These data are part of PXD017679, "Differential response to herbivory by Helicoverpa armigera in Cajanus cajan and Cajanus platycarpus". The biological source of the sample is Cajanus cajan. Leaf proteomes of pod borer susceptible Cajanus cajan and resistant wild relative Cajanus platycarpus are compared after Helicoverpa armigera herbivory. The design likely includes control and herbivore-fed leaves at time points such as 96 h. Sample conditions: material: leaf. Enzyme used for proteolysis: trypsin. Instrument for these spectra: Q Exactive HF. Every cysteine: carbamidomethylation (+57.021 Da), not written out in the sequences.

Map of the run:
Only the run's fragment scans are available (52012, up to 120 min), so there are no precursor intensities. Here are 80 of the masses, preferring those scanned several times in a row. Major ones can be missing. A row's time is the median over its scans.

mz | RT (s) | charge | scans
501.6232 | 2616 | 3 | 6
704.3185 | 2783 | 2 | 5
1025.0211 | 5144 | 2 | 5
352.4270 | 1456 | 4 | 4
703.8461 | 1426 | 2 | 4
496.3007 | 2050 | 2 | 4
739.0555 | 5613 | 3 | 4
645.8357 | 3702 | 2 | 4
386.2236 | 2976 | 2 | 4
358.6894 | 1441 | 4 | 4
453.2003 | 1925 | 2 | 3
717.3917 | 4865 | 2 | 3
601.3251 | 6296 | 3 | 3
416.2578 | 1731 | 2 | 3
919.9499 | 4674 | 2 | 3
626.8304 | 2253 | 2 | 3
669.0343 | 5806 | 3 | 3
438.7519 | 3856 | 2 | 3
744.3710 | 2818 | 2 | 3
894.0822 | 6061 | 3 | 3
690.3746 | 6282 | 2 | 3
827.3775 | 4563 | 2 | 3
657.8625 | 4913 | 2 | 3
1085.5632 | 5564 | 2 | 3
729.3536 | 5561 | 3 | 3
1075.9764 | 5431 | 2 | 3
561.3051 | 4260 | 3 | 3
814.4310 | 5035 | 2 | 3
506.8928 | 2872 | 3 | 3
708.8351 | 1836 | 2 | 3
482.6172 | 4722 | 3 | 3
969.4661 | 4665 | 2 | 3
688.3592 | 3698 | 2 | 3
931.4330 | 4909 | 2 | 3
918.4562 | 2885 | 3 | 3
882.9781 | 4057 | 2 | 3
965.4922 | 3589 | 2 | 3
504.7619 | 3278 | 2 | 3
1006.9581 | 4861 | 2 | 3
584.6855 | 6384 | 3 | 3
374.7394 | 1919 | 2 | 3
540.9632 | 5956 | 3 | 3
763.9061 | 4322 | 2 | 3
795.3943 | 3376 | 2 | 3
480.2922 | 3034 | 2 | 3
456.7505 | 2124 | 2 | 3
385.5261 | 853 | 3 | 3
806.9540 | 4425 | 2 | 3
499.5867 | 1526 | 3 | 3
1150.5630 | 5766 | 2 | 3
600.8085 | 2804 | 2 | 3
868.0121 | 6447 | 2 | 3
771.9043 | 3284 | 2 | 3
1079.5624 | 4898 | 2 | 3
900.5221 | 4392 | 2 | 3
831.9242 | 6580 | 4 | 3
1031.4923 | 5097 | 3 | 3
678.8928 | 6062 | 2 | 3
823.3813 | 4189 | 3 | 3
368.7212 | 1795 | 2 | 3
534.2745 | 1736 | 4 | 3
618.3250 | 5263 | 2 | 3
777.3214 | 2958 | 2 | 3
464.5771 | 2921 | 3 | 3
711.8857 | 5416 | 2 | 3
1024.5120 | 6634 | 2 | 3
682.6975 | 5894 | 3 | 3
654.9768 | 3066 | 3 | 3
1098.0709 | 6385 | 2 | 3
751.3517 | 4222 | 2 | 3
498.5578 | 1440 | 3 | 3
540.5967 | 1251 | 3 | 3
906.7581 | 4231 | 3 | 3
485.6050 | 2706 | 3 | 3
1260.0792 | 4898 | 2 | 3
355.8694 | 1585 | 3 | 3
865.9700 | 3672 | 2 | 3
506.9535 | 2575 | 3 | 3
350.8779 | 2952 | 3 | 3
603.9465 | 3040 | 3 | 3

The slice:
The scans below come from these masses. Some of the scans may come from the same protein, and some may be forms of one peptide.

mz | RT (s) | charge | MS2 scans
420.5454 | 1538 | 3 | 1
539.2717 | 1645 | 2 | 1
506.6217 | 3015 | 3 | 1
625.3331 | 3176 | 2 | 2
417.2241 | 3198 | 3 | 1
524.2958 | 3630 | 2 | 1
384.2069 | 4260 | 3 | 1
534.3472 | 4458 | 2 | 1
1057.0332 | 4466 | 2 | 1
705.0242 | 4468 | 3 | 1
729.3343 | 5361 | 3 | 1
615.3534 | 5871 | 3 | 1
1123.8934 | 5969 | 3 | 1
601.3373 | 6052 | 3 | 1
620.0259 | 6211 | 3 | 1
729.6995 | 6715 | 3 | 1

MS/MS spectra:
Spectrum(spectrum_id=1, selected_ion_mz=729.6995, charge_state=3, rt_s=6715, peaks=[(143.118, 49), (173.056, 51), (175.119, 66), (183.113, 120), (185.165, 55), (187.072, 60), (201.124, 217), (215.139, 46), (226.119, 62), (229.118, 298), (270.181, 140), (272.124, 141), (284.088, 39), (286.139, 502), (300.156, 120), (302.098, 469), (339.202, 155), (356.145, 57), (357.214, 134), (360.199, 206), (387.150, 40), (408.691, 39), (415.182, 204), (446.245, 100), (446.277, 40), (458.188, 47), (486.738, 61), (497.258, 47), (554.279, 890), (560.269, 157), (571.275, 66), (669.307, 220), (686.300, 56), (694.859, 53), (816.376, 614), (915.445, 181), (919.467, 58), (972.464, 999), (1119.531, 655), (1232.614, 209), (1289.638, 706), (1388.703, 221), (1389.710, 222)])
Best candidate: IDGVDGEIVGLFGVFDGHGGAR (confident, 99%)
From: protein-serine/threonine phosphatase (KK1_039080, A0A151RAP0)
Annotated peaks: {"internal DG": 173.06, "y1": 175.12, "internal GE": 187.07, "a2": 201.12, "b2": 229.12, "internal IVG": 270.18, "internal DGV": 272.12, "internal DGE-H2O": 284.09, "b3": 286.14, "internal GEI": 300.16, "internal DGE": 302.10, "y4": 360.20, "internal DGVD": 387.15, "y8 2+": 408.69, "internal DGEI": 415.18, "y10 2+": 486.74, "y5": 497.26, "y6": 554.28, "y11 2+": 560.27, "y7": 669.31, "b7": 686.30, "y14 2+": 694.86, "y8": 816.38, "y9": 915.45, "y10": 972.46, "y11": 1119.53, "y12": 1232.61, "y13": 1289.64, "y14": 1388.70, "y14 iso1": 1389.71}

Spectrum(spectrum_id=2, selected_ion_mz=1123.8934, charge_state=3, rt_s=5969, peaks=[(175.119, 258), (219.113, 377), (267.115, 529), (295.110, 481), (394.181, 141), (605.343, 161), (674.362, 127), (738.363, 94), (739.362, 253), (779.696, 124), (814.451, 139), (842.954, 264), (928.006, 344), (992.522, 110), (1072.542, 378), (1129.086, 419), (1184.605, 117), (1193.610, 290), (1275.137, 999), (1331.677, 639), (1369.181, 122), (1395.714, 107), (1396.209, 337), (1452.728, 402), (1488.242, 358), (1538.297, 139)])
Best candidate: YMVANQLYELCEAVGPEPTRTELVPAYVR as its M+1 isotope (confident, 99%)
From: Serine/threonine-protein phosphatase 2A 65 kDa regulatory subunit A beta isoform (KK1_008296, A0A151TPX3)
Annotated peaks: {"y1": 175.12, "a2": 267.12, "b2": 295.11, "b3": 394.18, "y5": 605.34, "y14 2+": 814.45, "y15 2+": 842.95, "y17 2+": 928.01, "y18 2+": 992.52, "y19 2+": 1072.54, "y20 2+": 1129.09, "y21-H2O 2+": 1184.61, "y21 2+": 1193.61, "y22 2+": 1275.14, "y23 2+": 1331.68, "y24 2+": 1395.71, "y24 2+ iso1": 1396.21, "y25 2+": 1452.73, "y26 2+": 1488.24}

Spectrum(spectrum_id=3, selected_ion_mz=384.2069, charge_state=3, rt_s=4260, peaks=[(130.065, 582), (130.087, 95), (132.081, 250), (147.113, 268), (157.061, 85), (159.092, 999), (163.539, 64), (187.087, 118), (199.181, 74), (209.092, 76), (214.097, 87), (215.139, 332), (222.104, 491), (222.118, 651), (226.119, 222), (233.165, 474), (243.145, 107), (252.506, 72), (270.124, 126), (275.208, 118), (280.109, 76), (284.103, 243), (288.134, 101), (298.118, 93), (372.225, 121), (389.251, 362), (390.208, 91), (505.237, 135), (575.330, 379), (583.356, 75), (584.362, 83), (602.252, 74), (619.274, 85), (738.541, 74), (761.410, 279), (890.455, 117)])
Best candidate: FLEWWNKK (confident, 99%)
From: Uncharacterized protein (KK1_014378, A0A151SVY1)
Annotated peaks: {"y1-NH3": 130.09, "y1": 147.11, "imm. W": 159.09, "a2": 233.17, "internal NK": 243.15, "y2": 275.21, "y3-NH3": 372.23, "y3": 389.25, "y4": 575.33, "y5": 761.41, "y6": 890.46}

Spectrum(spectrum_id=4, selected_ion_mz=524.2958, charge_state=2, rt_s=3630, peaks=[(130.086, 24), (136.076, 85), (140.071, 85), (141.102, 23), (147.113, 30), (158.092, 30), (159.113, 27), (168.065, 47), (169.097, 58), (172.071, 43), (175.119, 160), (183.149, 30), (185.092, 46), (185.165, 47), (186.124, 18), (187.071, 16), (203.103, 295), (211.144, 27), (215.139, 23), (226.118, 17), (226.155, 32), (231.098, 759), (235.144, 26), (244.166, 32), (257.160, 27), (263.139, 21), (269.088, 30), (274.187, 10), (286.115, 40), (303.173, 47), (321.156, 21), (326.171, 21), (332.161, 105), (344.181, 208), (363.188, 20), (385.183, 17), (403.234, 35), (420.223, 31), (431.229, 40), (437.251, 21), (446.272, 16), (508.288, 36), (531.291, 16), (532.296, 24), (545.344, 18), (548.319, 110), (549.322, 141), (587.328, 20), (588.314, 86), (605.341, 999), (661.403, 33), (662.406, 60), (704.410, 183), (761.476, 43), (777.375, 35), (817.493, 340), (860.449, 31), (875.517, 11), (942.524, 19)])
Best candidate: TELVPAYVR (confident, 99%)
From: Serine/threonine-protein phosphatase 2A 65 kDa regulatory subunit A beta isoform (KK1_008296, A0A151TPX3)
Annotated peaks: {"imm. Y": 136.08, "internal PA-CO": 141.10, "y1-NH3": 158.09, "internal PA": 169.10, "y1": 175.12, "a2": 203.10, "b2": 231.10, "internal YV-CO": 235.14, "y2-NH3": 257.16, "internal YV": 263.14, "y2": 274.19, "y5 2+": 303.17, "b3-H2O": 326.17, "internal PAY": 332.16, "b3": 344.18, "y3-NH3": 420.22, "internal VPAY": 431.23, "y3": 437.25, "y4": 508.29, "y5-NH3": 588.31, "y5": 605.34, "y6": 704.41, "y7": 817.49}

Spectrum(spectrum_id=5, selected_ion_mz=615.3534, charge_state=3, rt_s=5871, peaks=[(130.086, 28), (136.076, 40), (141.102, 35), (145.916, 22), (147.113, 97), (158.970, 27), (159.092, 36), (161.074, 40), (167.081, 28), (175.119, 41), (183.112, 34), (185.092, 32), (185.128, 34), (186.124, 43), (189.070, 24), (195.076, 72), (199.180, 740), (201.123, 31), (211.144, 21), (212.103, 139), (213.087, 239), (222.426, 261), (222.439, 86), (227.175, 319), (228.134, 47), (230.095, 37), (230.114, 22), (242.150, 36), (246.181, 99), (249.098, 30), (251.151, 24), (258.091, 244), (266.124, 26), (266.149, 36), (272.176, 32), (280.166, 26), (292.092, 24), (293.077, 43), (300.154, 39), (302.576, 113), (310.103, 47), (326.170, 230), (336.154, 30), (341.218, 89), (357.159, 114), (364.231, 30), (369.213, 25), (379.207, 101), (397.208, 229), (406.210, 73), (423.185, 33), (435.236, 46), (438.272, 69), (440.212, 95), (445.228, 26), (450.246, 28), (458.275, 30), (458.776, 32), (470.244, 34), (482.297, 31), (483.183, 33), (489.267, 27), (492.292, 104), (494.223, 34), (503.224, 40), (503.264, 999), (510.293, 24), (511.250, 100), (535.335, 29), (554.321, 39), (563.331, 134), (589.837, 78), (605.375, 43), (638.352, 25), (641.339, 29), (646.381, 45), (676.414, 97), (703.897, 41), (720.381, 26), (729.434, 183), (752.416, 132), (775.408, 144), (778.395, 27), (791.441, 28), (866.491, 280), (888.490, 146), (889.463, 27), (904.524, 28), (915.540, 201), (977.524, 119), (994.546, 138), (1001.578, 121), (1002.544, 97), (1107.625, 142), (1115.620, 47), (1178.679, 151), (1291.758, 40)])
Best candidate: ILNPDLAIQHILPCVK (confident, 99%)
From: Serine/threonine-protein phosphatase 2A 65 kDa regulatory subunit A beta isoform (KK1_008296, A0A151TPX3)
Annotated peaks: {"y1-NH3": 130.09, "y1": 147.11, "internal PD-CO": 185.09, "internal LA": 185.13, "a2": 199.18, "internal LP": 211.14, "internal NP": 212.10, "internal PD": 213.09, "b2": 227.18, "internal LN": 228.13, "internal PC-CO": 230.10, "internal IQ": 242.15, "y2": 246.18, "internal HI": 251.15, "internal PC": 258.09, "internal QH": 266.12, "internal DLA": 300.15, "internal PDL": 326.17, "b3": 341.22, "internal PCV": 357.16, "internal IQH": 379.21, "internal PDLA": 397.21, "y3": 406.21, "b4": 438.27, "internal LNPD": 440.21, "internal AIQH": 450.25, "internal LPCV": 470.24, "y8-NH3 2+": 489.27, "internal IQHI": 492.29, "y4": 503.26, "internal PDLAI": 510.29, "y9 2+": 554.32, "y10 2+": 589.84, "internal PDLAIQ": 638.35, "y11 2+": 646.38, "y12 2+": 703.90, "y6": 729.43, "y13 2+": 752.42, "y7": 866.49, "y8-NH3": 977.52, "y8": 994.55, "y9": 1107.63, "b10": 1115.62, "y10": 1178.68, "y11": 1291.76}

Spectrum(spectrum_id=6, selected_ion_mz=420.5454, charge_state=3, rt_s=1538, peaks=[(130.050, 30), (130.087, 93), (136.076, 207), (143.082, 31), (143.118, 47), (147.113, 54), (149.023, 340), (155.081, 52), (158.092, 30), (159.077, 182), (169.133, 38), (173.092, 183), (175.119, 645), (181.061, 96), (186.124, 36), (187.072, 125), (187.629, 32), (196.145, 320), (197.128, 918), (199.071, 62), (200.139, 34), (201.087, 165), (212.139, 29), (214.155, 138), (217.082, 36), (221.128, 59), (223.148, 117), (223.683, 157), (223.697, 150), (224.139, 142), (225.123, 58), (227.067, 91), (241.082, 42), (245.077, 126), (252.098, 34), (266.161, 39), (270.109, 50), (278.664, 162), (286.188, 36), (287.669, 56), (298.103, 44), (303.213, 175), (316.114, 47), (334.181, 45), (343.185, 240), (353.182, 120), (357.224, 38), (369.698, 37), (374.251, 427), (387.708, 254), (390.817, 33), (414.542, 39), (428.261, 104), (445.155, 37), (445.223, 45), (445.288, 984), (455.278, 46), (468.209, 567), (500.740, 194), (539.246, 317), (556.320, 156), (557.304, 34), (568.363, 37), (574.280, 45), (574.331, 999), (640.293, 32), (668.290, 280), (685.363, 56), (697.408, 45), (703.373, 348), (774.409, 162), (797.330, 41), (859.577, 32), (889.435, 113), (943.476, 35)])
Best candidate: QIEDAEEAAKR (confident, 99%)
From: protein-serine/threonine phosphatase (KK1_039080, A0A151RAP0)
Annotated peaks: {"internal AA": 143.08, "y1-NH3": 158.09, "internal DA-CO": 159.08, "internal AE-CO": 173.09, "y1": 175.12, "internal DA": 187.07, "y3 2+": 187.63, "internal AK": 200.14, "internal AE": 201.09, "a2": 214.16, "internal ED-CO": 217.08, "y4 2+": 223.15, "b2-H2O": 224.14, "b2-NH3": 225.12, "internal ED-H2O": 227.07, "internal ED": 245.08, "y5-H2O 2+": 278.66, "y2-NH3": 286.19, "y5 2+": 287.67, "internal EDA-H2O": 298.10, "y2": 303.21, "internal EDA": 316.11, "y6-H2O 2+": 343.19, "b3-H2O": 353.18, "y3-NH3": 357.22, "y3": 374.25, "y7 2+": 387.71, "prec-H2O 3+": 414.54, "y4-NH3": 428.26, "internal EDAE": 445.16, "y8 2+": 445.22, "y4": 445.29, "b4-H2O": 468.21, "y9-H2O 2+": 500.74, "b5-H2O": 539.25, "y5-H2O": 556.32, "y5-NH3": 557.30, "y5": 574.33, "b6-H2O": 668.29, "y6-H2O": 685.36, "y6": 703.37, "y7": 774.41, "b7-H2O": 797.33, "y8": 889.44}

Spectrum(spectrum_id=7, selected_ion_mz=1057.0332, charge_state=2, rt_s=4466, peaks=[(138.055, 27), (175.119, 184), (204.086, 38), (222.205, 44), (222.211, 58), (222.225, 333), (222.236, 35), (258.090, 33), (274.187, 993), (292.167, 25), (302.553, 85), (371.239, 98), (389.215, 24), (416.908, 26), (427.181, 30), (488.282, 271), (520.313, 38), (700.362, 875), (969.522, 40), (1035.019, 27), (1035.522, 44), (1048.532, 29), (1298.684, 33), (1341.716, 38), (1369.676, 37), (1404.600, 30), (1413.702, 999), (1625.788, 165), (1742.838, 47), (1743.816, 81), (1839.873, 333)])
Best candidate: TIRPCLVELSEDPDVDVR (probable, 90%)
From: Serine/threonine-protein phosphatase 2A 65 kDa regulatory subunit A beta isoform (KK1_008296, A0A151TPX3)
Annotated peaks: {"y1": 175.12, "internal PC": 258.09, "y2": 274.19, "b3": 371.24, "y3": 389.22, "internal DPDV": 427.18, "y4": 488.28, "y6": 700.36, "b8": 969.52, "prec-NH3 2+": 1048.53, "b11": 1298.68, "b12": 1413.70, "b14": 1625.79, "y15": 1742.84, "b16": 1839.87}

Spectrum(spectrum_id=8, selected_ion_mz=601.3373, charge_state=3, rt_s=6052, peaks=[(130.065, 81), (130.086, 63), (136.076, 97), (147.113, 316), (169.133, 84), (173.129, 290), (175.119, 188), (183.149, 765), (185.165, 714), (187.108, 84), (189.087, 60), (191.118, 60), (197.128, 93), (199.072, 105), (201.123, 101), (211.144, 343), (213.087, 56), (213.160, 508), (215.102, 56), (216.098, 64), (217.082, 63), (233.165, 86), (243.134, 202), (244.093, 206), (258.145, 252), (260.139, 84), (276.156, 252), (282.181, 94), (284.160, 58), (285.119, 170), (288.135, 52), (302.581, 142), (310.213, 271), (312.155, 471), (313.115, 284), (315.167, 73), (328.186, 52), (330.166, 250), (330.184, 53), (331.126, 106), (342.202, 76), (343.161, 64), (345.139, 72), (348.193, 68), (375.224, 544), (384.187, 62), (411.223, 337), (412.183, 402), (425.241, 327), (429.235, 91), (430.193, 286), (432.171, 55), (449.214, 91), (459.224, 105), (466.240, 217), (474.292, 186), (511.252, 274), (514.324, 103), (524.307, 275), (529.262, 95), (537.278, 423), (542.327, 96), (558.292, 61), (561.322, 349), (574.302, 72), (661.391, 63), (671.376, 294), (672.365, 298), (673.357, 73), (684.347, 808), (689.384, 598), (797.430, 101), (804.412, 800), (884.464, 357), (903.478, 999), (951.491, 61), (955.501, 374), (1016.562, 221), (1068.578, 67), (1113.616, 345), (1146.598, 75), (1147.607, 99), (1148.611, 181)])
Best candidate: VLESIFPIVDQSVVEK (confident, 99%)
From: Serine/threonine-protein phosphatase 2A 65 kDa regulatory subunit A beta isoform (KK1_008296, A0A151TPX3)
Annotated peaks: {"y1-NH3": 130.09, "y1": 147.11, "internal SI-CO": 173.13, "internal PI-CO": 183.15, "a2": 185.17, "internal SV": 187.11, "internal ES-CO": 189.09, "internal ES-H2O": 199.07, "internal SI": 201.12, "internal PI": 211.14, "b2": 213.16, "internal VD": 215.10, "internal QS": 216.10, "internal ES": 217.08, "internal LE": 243.13, "internal DQ": 244.09, "y2-H2O": 258.15, "y2": 276.16, "internal PIV": 310.21, "internal LES-H2O": 312.16, "internal DQS-H2O": 313.12, "internal QSV": 315.17, "internal IVD": 328.19, "internal LES": 330.17, "internal DQS": 331.13, "b3": 342.20, "internal VDQ": 343.16, "internal SIF": 348.19, "y3": 375.22, "b4-H2O": 411.22, "internal PIVD": 425.24, "b4": 429.24, "internal VDQS": 430.19, "y4": 474.29, "b5-H2O": 524.31, "y5": 561.32, "a6": 661.39, "b6-H2O": 671.38, "b6": 689.38, "y7": 804.41, "y8": 903.48, "y9": 1016.56, "b10": 1113.62}

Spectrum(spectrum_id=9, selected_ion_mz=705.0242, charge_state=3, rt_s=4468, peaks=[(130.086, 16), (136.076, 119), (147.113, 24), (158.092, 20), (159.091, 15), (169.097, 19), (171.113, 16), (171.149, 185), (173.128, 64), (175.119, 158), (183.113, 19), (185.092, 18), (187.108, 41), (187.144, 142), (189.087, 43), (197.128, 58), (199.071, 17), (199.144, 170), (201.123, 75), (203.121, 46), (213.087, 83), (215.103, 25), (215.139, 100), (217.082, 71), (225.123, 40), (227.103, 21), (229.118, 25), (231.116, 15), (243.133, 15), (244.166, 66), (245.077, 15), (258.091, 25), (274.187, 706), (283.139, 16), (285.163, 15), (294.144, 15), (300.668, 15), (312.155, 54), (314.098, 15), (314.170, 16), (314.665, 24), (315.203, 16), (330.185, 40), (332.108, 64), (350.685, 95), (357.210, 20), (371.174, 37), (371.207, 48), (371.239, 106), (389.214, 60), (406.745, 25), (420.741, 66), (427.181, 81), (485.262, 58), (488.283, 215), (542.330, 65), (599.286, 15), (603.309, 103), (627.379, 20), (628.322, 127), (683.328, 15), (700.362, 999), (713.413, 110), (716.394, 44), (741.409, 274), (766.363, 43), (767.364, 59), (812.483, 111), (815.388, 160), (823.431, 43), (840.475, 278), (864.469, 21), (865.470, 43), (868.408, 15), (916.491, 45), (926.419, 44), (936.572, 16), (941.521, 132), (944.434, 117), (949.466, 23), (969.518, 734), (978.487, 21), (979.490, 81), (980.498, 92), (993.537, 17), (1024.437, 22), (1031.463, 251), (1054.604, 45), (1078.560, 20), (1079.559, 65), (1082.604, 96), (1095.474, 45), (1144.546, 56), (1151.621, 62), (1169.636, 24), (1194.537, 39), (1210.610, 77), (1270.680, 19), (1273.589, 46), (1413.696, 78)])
Same neutral mass as scan 7, in a different charge state and at about the same time. Recurring here: that scan's b3, b8, b12, y1, y2, y3, y4 and y6.
Best candidate: TIRPCLVELSEDPDVDVR (confident, 99%)
From: Serine/threonine-protein phosphatase 2A 65 kDa regulatory subunit A beta isoform (KK1_008296, A0A151TPX3)
Annotated peaks: {"y1-NH3": 158.09, "internal LS-CO": 173.13, "y1": 175.12, "internal LS-H2O": 183.11, "internal DP-CO": 185.09, "internal DV-CO": 187.11, "a2": 187.14, "internal SE-CO": 189.09, "b2-H2O": 197.13, "internal SE-H2O": 199.07, "internal LS": 201.12, "internal DP": 213.09, "internal DV": 215.10, "b2": 215.14, "internal SE": 217.08, "internal EL-H2O": 225.12, "internal VE": 229.12, "internal EL": 243.13, "internal ED": 245.08, "internal PC": 258.09, "y2": 274.19, "internal PDV": 312.16, "internal SED-H2O": 314.10, "internal VDV": 314.17, "b5 2+": 314.67, "internal SED": 332.11, "y6 2+": 350.69, "internal PCL": 371.17, "b6 2+": 371.21, "b3": 371.24, "y3": 389.21, "b7 2+": 420.74, "internal DPDV": 427.18, "b8 2+": 485.26, "y4": 488.28, "internal PCLVE": 599.29, "y5": 603.31, "b5": 628.32, "y6": 700.36, "a6": 713.41, "b6": 741.41, "a7": 812.48, "y7": 815.39, "b7": 840.48, "y8-H2O": 926.42, "a8": 941.52, "y8": 944.43, "b8": 969.52, "y9": 1031.46, "a9": 1054.60, "b9": 1082.60, "y10": 1144.55, "b10-H2O": 1151.62, "b10": 1169.64, "y11": 1273.59, "b12": 1413.70}

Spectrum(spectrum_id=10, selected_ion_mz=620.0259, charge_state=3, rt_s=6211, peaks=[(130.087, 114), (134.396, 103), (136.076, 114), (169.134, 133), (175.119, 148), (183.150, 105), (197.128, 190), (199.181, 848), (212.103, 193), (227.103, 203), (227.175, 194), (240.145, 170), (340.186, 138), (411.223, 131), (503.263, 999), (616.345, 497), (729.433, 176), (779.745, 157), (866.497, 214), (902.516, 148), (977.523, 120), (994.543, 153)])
Best candidate: ILNPELAIQHILPCVK (probable, 90%)
From: a variant or close relative of Serine/threonine-protein phosphatase 2A 65 kDa regulatory subunit A beta isoform (KK1_008296, A0A151TPX3)
Annotated peaks: {"y1-NH3": 130.09, "a2": 199.18, "internal NP": 212.10, "internal PE": 227.10, "b2": 227.18, "internal PEL": 340.19, "internal PELA": 411.22, "y4": 503.26, "y5": 616.35, "y6": 729.43, "y7": 866.50, "y8-NH3": 977.52, "y8": 994.54}

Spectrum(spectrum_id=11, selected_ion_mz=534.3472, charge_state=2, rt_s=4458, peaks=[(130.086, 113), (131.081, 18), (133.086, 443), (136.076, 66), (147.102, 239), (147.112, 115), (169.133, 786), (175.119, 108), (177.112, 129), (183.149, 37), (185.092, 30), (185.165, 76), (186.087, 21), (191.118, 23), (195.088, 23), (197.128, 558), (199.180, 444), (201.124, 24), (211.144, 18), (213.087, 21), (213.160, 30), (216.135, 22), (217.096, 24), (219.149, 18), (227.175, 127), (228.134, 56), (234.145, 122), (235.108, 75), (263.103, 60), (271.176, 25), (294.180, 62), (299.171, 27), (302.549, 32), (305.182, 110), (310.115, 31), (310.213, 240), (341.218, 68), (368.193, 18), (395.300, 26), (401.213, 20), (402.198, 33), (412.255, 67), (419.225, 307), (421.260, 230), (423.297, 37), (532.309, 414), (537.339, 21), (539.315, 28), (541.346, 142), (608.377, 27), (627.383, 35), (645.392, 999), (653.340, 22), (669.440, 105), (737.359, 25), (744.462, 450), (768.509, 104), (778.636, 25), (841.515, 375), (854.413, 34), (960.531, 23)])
Best candidate: LLPVIINASK (confident, 98%)
From: a variant or close relative of Serine/threonine-protein phosphatase 2A 65 kDa regulatory subunit A beta isoform (KK1_008296, A0A151TPX3)
Annotated peaks: {"y1-NH3": 130.09, "y1": 147.11, "internal PV-CO": 169.13, "internal LP-CO": 183.15, "internal VI-CO": 185.17, "internal NA": 186.09, "internal PV": 197.13, "a2": 199.18, "internal LP": 211.14, "internal VI": 213.16, "y2-H2O": 216.14, "b2": 227.18, "internal IN": 228.13, "y2": 234.15, "internal INA": 299.17, "y3": 305.18, "internal LPV": 310.21, "internal IIN": 341.22, "a4": 395.30, "y4-H2O": 401.21, "y4-NH3": 402.20, "y8-H2O 2+": 412.26, "y4": 419.23, "y8 2+": 421.26, "b4": 423.30, "y5": 532.31, "internal PVIIN": 537.34, "internal PVIINA": 608.38, "y6-H2O": 627.38, "y6": 645.39, "y7": 744.46, "y8": 841.52}

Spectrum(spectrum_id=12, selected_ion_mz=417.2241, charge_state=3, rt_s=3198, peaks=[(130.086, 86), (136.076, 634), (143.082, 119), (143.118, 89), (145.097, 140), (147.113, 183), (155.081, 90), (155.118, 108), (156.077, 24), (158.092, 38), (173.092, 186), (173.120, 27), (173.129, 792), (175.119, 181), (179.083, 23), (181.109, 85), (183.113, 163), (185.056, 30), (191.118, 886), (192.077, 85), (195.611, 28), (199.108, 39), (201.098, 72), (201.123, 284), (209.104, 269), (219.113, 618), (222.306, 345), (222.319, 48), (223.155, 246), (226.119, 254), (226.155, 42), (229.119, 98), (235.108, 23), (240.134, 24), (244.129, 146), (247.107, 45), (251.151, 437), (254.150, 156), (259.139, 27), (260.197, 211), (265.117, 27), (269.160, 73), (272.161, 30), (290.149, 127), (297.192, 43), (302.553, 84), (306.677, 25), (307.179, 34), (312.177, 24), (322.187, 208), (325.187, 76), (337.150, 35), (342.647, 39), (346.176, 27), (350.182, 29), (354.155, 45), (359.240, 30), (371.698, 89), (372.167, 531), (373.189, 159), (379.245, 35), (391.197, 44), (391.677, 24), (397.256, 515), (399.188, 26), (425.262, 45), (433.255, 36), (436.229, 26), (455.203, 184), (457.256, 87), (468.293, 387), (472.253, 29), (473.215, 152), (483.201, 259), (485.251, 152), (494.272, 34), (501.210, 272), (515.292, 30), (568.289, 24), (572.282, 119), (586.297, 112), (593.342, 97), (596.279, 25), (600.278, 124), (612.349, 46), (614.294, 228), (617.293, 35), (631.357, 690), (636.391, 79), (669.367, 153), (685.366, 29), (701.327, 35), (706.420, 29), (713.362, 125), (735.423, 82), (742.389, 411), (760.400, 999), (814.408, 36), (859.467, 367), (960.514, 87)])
Best candidate: FAATVEYAHLK (confident, 99%)
From: Serine/threonine-protein phosphatase 2A 65 kDa regulatory subunit A beta isoform (KK1_008296, A0A151TPX3)
Annotated peaks: {"y1-NH3": 130.09, "imm. Y": 136.08, "internal AA": 143.08, "internal AT-CO": 145.10, "y1": 147.11, "internal AT-H2O": 155.08, "internal AT": 173.09, "internal TV-CO": 173.13, "internal AH-CO": 181.11, "internal TV-H2O": 183.11, "a2": 191.12, "internal TV": 201.12, "internal AH": 209.10, "b2": 219.11, "internal HL-CO": 223.16, "internal AAT-H2O": 226.12, "internal VE": 229.12, "internal YA": 235.11, "internal AAT": 244.13, "internal HL": 251.15, "internal ATV-H2O": 254.15, "y2": 260.20, "internal ATV": 272.16, "b3": 290.15, "internal AHL": 322.19, "y6-H2O 2+": 371.70, "internal YAH": 372.17, "b4-H2O": 373.19, "y3-H2O": 379.25, "b4": 391.20, "y3": 397.26, "y4": 468.29, "b5-H2O": 472.25, "internal YAHL": 485.25, "internal EYAH": 501.21, "y5": 631.36, "y6-H2O": 742.39, "y6": 760.40, "y7": 859.47, "y8": 960.51}

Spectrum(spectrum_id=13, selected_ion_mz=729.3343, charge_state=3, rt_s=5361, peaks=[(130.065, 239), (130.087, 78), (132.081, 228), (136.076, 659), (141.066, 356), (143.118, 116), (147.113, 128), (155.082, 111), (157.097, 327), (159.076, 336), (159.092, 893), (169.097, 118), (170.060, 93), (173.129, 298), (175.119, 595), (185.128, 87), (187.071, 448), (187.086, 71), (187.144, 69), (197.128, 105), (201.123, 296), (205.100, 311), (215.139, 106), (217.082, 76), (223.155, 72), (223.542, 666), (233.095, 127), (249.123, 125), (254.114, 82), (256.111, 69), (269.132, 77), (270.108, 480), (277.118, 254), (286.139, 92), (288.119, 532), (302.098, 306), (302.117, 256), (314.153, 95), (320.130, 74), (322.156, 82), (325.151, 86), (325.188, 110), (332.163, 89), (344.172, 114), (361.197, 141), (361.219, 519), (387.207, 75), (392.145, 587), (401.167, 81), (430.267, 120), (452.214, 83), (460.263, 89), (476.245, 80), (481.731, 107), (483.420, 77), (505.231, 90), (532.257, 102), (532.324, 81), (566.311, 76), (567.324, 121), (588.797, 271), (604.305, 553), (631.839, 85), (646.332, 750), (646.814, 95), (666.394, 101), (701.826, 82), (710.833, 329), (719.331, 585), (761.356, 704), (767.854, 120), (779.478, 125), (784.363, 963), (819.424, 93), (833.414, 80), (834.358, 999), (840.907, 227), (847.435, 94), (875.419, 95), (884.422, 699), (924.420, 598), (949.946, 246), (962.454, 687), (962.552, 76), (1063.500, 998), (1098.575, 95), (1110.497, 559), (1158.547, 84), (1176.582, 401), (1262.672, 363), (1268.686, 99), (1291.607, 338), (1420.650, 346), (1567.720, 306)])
Best candidate: ADTMSIFEDLTKDDQDSVR (confident, 99%)
From: a variant or close relative of Serine/threonine-protein phosphatase 2A 65 kDa regulatory subunit A beta isoform (KK1_008296, A0A151TPX3)
Annotated peaks: {"a2": 159.08, "internal SI-CO": 173.13, "y1": 175.12, "b2": 187.07, "internal LT-CO": 187.14, "internal LT-H2O": 197.13, "internal SI": 201.12, "internal TM-CO": 205.10, "internal LT": 215.14, "internal DT": 217.08, "internal TM": 233.10, "internal FE-CO": 249.12, "b3-H2O": 270.11, "internal FE": 277.12, "b3": 288.12, "internal TMS-H2O": 302.12, "internal MSI-H2O": 314.15, "internal TMS": 320.13, "internal MSI": 332.16, "y3": 361.22, "internal FED": 392.15, "y4": 476.25, "y8 2+": 481.73, "internal IFED": 505.23, "y9 2+": 532.26, "y10 2+": 588.80, "y5": 604.31, "y12-H2O 2+": 701.83, "y12 2+": 710.83, "y6": 719.33, "y13 2+": 784.36, "y7": 834.36, "y14 2+": 840.91, "y15-H2O 2+": 875.42, "y15 2+": 884.42, "y16 2+": 949.95, "y8": 962.45, "y9": 1063.50, "y10": 1176.58, "y11": 1291.61, "y12": 1420.65, "y13": 1567.72}

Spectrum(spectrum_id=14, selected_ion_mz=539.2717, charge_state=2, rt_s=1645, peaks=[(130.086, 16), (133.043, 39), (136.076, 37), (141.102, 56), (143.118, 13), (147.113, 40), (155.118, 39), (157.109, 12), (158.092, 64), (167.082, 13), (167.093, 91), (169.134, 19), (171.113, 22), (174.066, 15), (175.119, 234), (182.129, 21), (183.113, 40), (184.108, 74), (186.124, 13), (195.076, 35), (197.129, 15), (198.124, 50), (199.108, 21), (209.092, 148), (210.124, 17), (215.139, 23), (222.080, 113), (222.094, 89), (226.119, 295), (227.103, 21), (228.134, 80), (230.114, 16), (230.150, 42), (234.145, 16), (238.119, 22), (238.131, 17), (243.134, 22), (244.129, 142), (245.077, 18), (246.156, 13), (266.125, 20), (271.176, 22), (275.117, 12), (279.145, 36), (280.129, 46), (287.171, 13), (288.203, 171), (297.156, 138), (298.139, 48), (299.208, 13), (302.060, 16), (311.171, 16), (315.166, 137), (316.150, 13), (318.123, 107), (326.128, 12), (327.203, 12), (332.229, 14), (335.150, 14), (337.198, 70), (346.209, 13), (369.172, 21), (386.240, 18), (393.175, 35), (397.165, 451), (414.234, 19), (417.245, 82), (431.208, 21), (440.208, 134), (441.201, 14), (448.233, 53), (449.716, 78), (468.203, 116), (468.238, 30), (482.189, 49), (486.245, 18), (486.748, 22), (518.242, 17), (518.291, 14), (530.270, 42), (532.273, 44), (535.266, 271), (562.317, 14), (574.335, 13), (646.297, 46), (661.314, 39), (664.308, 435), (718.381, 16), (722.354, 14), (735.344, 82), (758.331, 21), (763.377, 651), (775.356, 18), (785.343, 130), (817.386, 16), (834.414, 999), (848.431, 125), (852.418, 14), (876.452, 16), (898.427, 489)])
Best candidate: DKAVESLCR (confident, 99%)
From: Serine/threonine-protein phosphatase 2A 65 kDa regulatory subunit A beta isoform (KK1_008296, A0A151TPX3)
Annotated peaks: {"imm. C(cam)": 133.04, "internal AV-CO": 143.12, "y1-H2O": 157.11, "y1-NH3": 158.09, "internal AV": 171.11, "y1": 175.12, "b4-NH3 2+": 199.11, "b2-H2O": 226.12, "b2-NH3": 227.10, "b2": 244.13, "a3": 287.17, "b3-H2O": 297.16, "b3-NH3": 298.14, "internal KAV": 299.21, "b3": 315.17, "internal VES": 316.15, "y2-NH3": 318.12, "y2": 335.15, "a4": 386.24, "b4": 414.23, "y3-NH3": 431.21, "y3": 448.23, "y4-NH3": 518.24, "prec-H2O 2+": 530.27, "y4": 535.27, "y5-H2O": 646.30, "y5": 664.31, "y6": 763.38, "y7-NH3": 817.39, "y7": 834.41}

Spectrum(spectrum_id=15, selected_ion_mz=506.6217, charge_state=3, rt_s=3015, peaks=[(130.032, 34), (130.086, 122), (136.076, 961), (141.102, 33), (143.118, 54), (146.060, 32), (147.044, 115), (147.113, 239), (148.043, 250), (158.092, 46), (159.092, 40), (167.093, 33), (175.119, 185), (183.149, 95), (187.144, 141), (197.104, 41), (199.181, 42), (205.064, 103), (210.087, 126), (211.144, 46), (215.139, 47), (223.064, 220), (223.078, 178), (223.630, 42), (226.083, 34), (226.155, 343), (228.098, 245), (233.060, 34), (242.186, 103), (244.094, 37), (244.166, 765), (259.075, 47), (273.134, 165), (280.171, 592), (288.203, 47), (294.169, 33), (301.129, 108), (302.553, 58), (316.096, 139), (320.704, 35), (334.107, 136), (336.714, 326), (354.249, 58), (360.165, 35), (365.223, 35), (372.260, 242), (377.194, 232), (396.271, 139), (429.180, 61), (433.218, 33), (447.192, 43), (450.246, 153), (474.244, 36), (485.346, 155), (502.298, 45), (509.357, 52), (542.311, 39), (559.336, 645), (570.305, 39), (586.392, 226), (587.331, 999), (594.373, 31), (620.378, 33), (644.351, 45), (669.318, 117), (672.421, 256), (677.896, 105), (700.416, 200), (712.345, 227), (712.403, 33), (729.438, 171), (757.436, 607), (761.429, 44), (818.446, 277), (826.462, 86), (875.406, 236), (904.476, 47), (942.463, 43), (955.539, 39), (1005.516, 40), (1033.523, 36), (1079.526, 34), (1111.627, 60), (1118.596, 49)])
Best candidate: no peptide assigned

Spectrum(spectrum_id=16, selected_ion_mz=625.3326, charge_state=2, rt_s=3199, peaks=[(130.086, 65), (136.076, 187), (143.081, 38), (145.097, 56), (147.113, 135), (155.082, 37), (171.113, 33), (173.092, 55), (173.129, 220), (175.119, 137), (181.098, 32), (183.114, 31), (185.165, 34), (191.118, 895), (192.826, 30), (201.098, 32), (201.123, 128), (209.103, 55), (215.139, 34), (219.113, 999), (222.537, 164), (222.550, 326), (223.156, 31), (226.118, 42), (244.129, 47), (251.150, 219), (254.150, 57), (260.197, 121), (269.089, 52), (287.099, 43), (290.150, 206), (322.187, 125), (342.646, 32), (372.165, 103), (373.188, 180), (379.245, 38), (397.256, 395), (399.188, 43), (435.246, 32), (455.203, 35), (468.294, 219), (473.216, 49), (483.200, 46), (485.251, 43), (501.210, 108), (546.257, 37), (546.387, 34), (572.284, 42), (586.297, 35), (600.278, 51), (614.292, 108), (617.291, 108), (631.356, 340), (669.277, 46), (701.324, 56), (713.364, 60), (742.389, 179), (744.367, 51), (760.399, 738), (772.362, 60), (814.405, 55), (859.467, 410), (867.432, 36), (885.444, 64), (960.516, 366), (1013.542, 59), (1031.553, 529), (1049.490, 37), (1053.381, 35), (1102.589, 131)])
Same neutral mass as scan 12, in a different charge state and at about the same time. Shared peaks include scan 12's y1, y2, y3, y4, y5, y6, y7 and y8.
Best candidate: FAATVEYAHLK (confident, 99%)
From: Serine/threonine-protein phosphatase 2A 65 kDa regulatory subunit A beta isoform (KK1_008296, A0A151TPX3)
Annotated peaks: {"y1-NH3": 130.09, "imm. Y": 136.08, "internal AA": 143.08, "internal AT-CO": 145.10, "y1": 147.11, "internal AT-H2O": 155.08, "internal AT": 173.09, "internal TV-CO": 173.13, "internal TV-H2O": 183.11, "a2": 191.12, "internal TV": 201.12, "internal AH": 209.10, "b2": 219.11, "internal HL-CO": 223.16, "internal AAT-H2O": 226.12, "internal AAT": 244.13, "internal HL": 251.15, "y2": 260.20, "b3": 290.15, "internal AHL": 322.19, "internal YAH": 372.17, "b4-H2O": 373.19, "y3-H2O": 379.25, "y3": 397.26, "y4": 468.29, "internal YAHL": 485.25, "internal EYAH": 501.21, "y5": 631.36, "y6-H2O": 742.39, "y6": 760.40, "y7": 859.47, "y8": 960.52, "y9-H2O": 1013.54, "y9": 1031.55, "y10": 1102.59}

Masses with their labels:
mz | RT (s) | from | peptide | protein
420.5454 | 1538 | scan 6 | QIEDAEEAAKR | protein-serine/threonine phosphatase (A0A151RAP0)
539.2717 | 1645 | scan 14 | DKAVESLCR | Serine/threonine-protein phosphatase 2A 65 kDa regulatory subunit A beta isoform (A0A151TPX3)
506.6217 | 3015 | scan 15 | unlabelled | -
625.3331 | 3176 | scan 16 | FAATVEYAHLK | Serine/threonine-protein phosphatase 2A 65 kDa regulatory subunit A beta isoform (A0A151TPX3)
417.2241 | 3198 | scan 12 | FAATVEYAHLK | Serine/threonine-protein phosphatase 2A 65 kDa regulatory subunit A beta isoform (A0A151TPX3)
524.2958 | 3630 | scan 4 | TELVPAYVR | Serine/threonine-protein phosphatase 2A 65 kDa regulatory subunit A beta isoform (A0A151TPX3)
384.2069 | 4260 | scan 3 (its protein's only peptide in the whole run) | FLEWWNKK | Uncharacterized protein (A0A151SVY1) (rests on one peptide)
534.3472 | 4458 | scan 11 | LLPVIINASK | a variant or close relative of Serine/threonine-protein phosphatase 2A 65 kDa regulatory subunit A beta isoform (A0A151TPX3)
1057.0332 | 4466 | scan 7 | TIRPCLVELSEDPDVDVR | Serine/threonine-protein phosphatase 2A 65 kDa regulatory subunit A beta isoform (A0A151TPX3)
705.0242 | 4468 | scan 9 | TIRPCLVELSEDPDVDVR | Serine/threonine-protein phosphatase 2A 65 kDa regulatory subunit A beta isoform (A0A151TPX3)
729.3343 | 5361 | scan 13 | ADTMSIFEDLTKDDQDSVR | a variant or close relative of Serine/threonine-protein phosphatase 2A 65 kDa regulatory subunit A beta isoform (A0A151TPX3)
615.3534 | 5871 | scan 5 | ILNPDLAIQHILPCVK | Serine/threonine-protein phosphatase 2A 65 kDa regulatory subunit A beta isoform (A0A151TPX3)
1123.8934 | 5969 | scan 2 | YMVANQLYELCEAVGPEPTRTELVPAYVR as its M+1 isotope | Serine/threonine-protein phosphatase 2A 65 kDa regulatory subunit A beta isoform (A0A151TPX3)
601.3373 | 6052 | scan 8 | VLESIFPIVDQSVVEK | Serine/threonine-protein phosphatase 2A 65 kDa regulatory subunit A beta isoform (A0A151TPX3)
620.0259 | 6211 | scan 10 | ILNPELAIQHILPCVK | a variant or close relative of Serine/threonine-protein phosphatase 2A 65 kDa regulatory subunit A beta isoform (A0A151TPX3)
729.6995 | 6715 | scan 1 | IDGVDGEIVGLFGVFDGHGGAR | protein-serine/threonine phosphatase (A0A151RAP0)

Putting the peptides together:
- Scans 1 and 6: 2 peptides of protein-serine/threonine phosphatase (KK1_039080, A0A151RAP0). These scans cover residues 55-76 and 249-259 of its 293 residues.
- Scans 2, 4, 5, 7, 8, 9, 10, 11, 12, 13, 14 and 16: 10 peptides of Serine/threonine-protein phosphatase 2A 65 kDa regulatory subunit A beta isoform (KK1_008296, A0A151TPX3) or of its close relatives.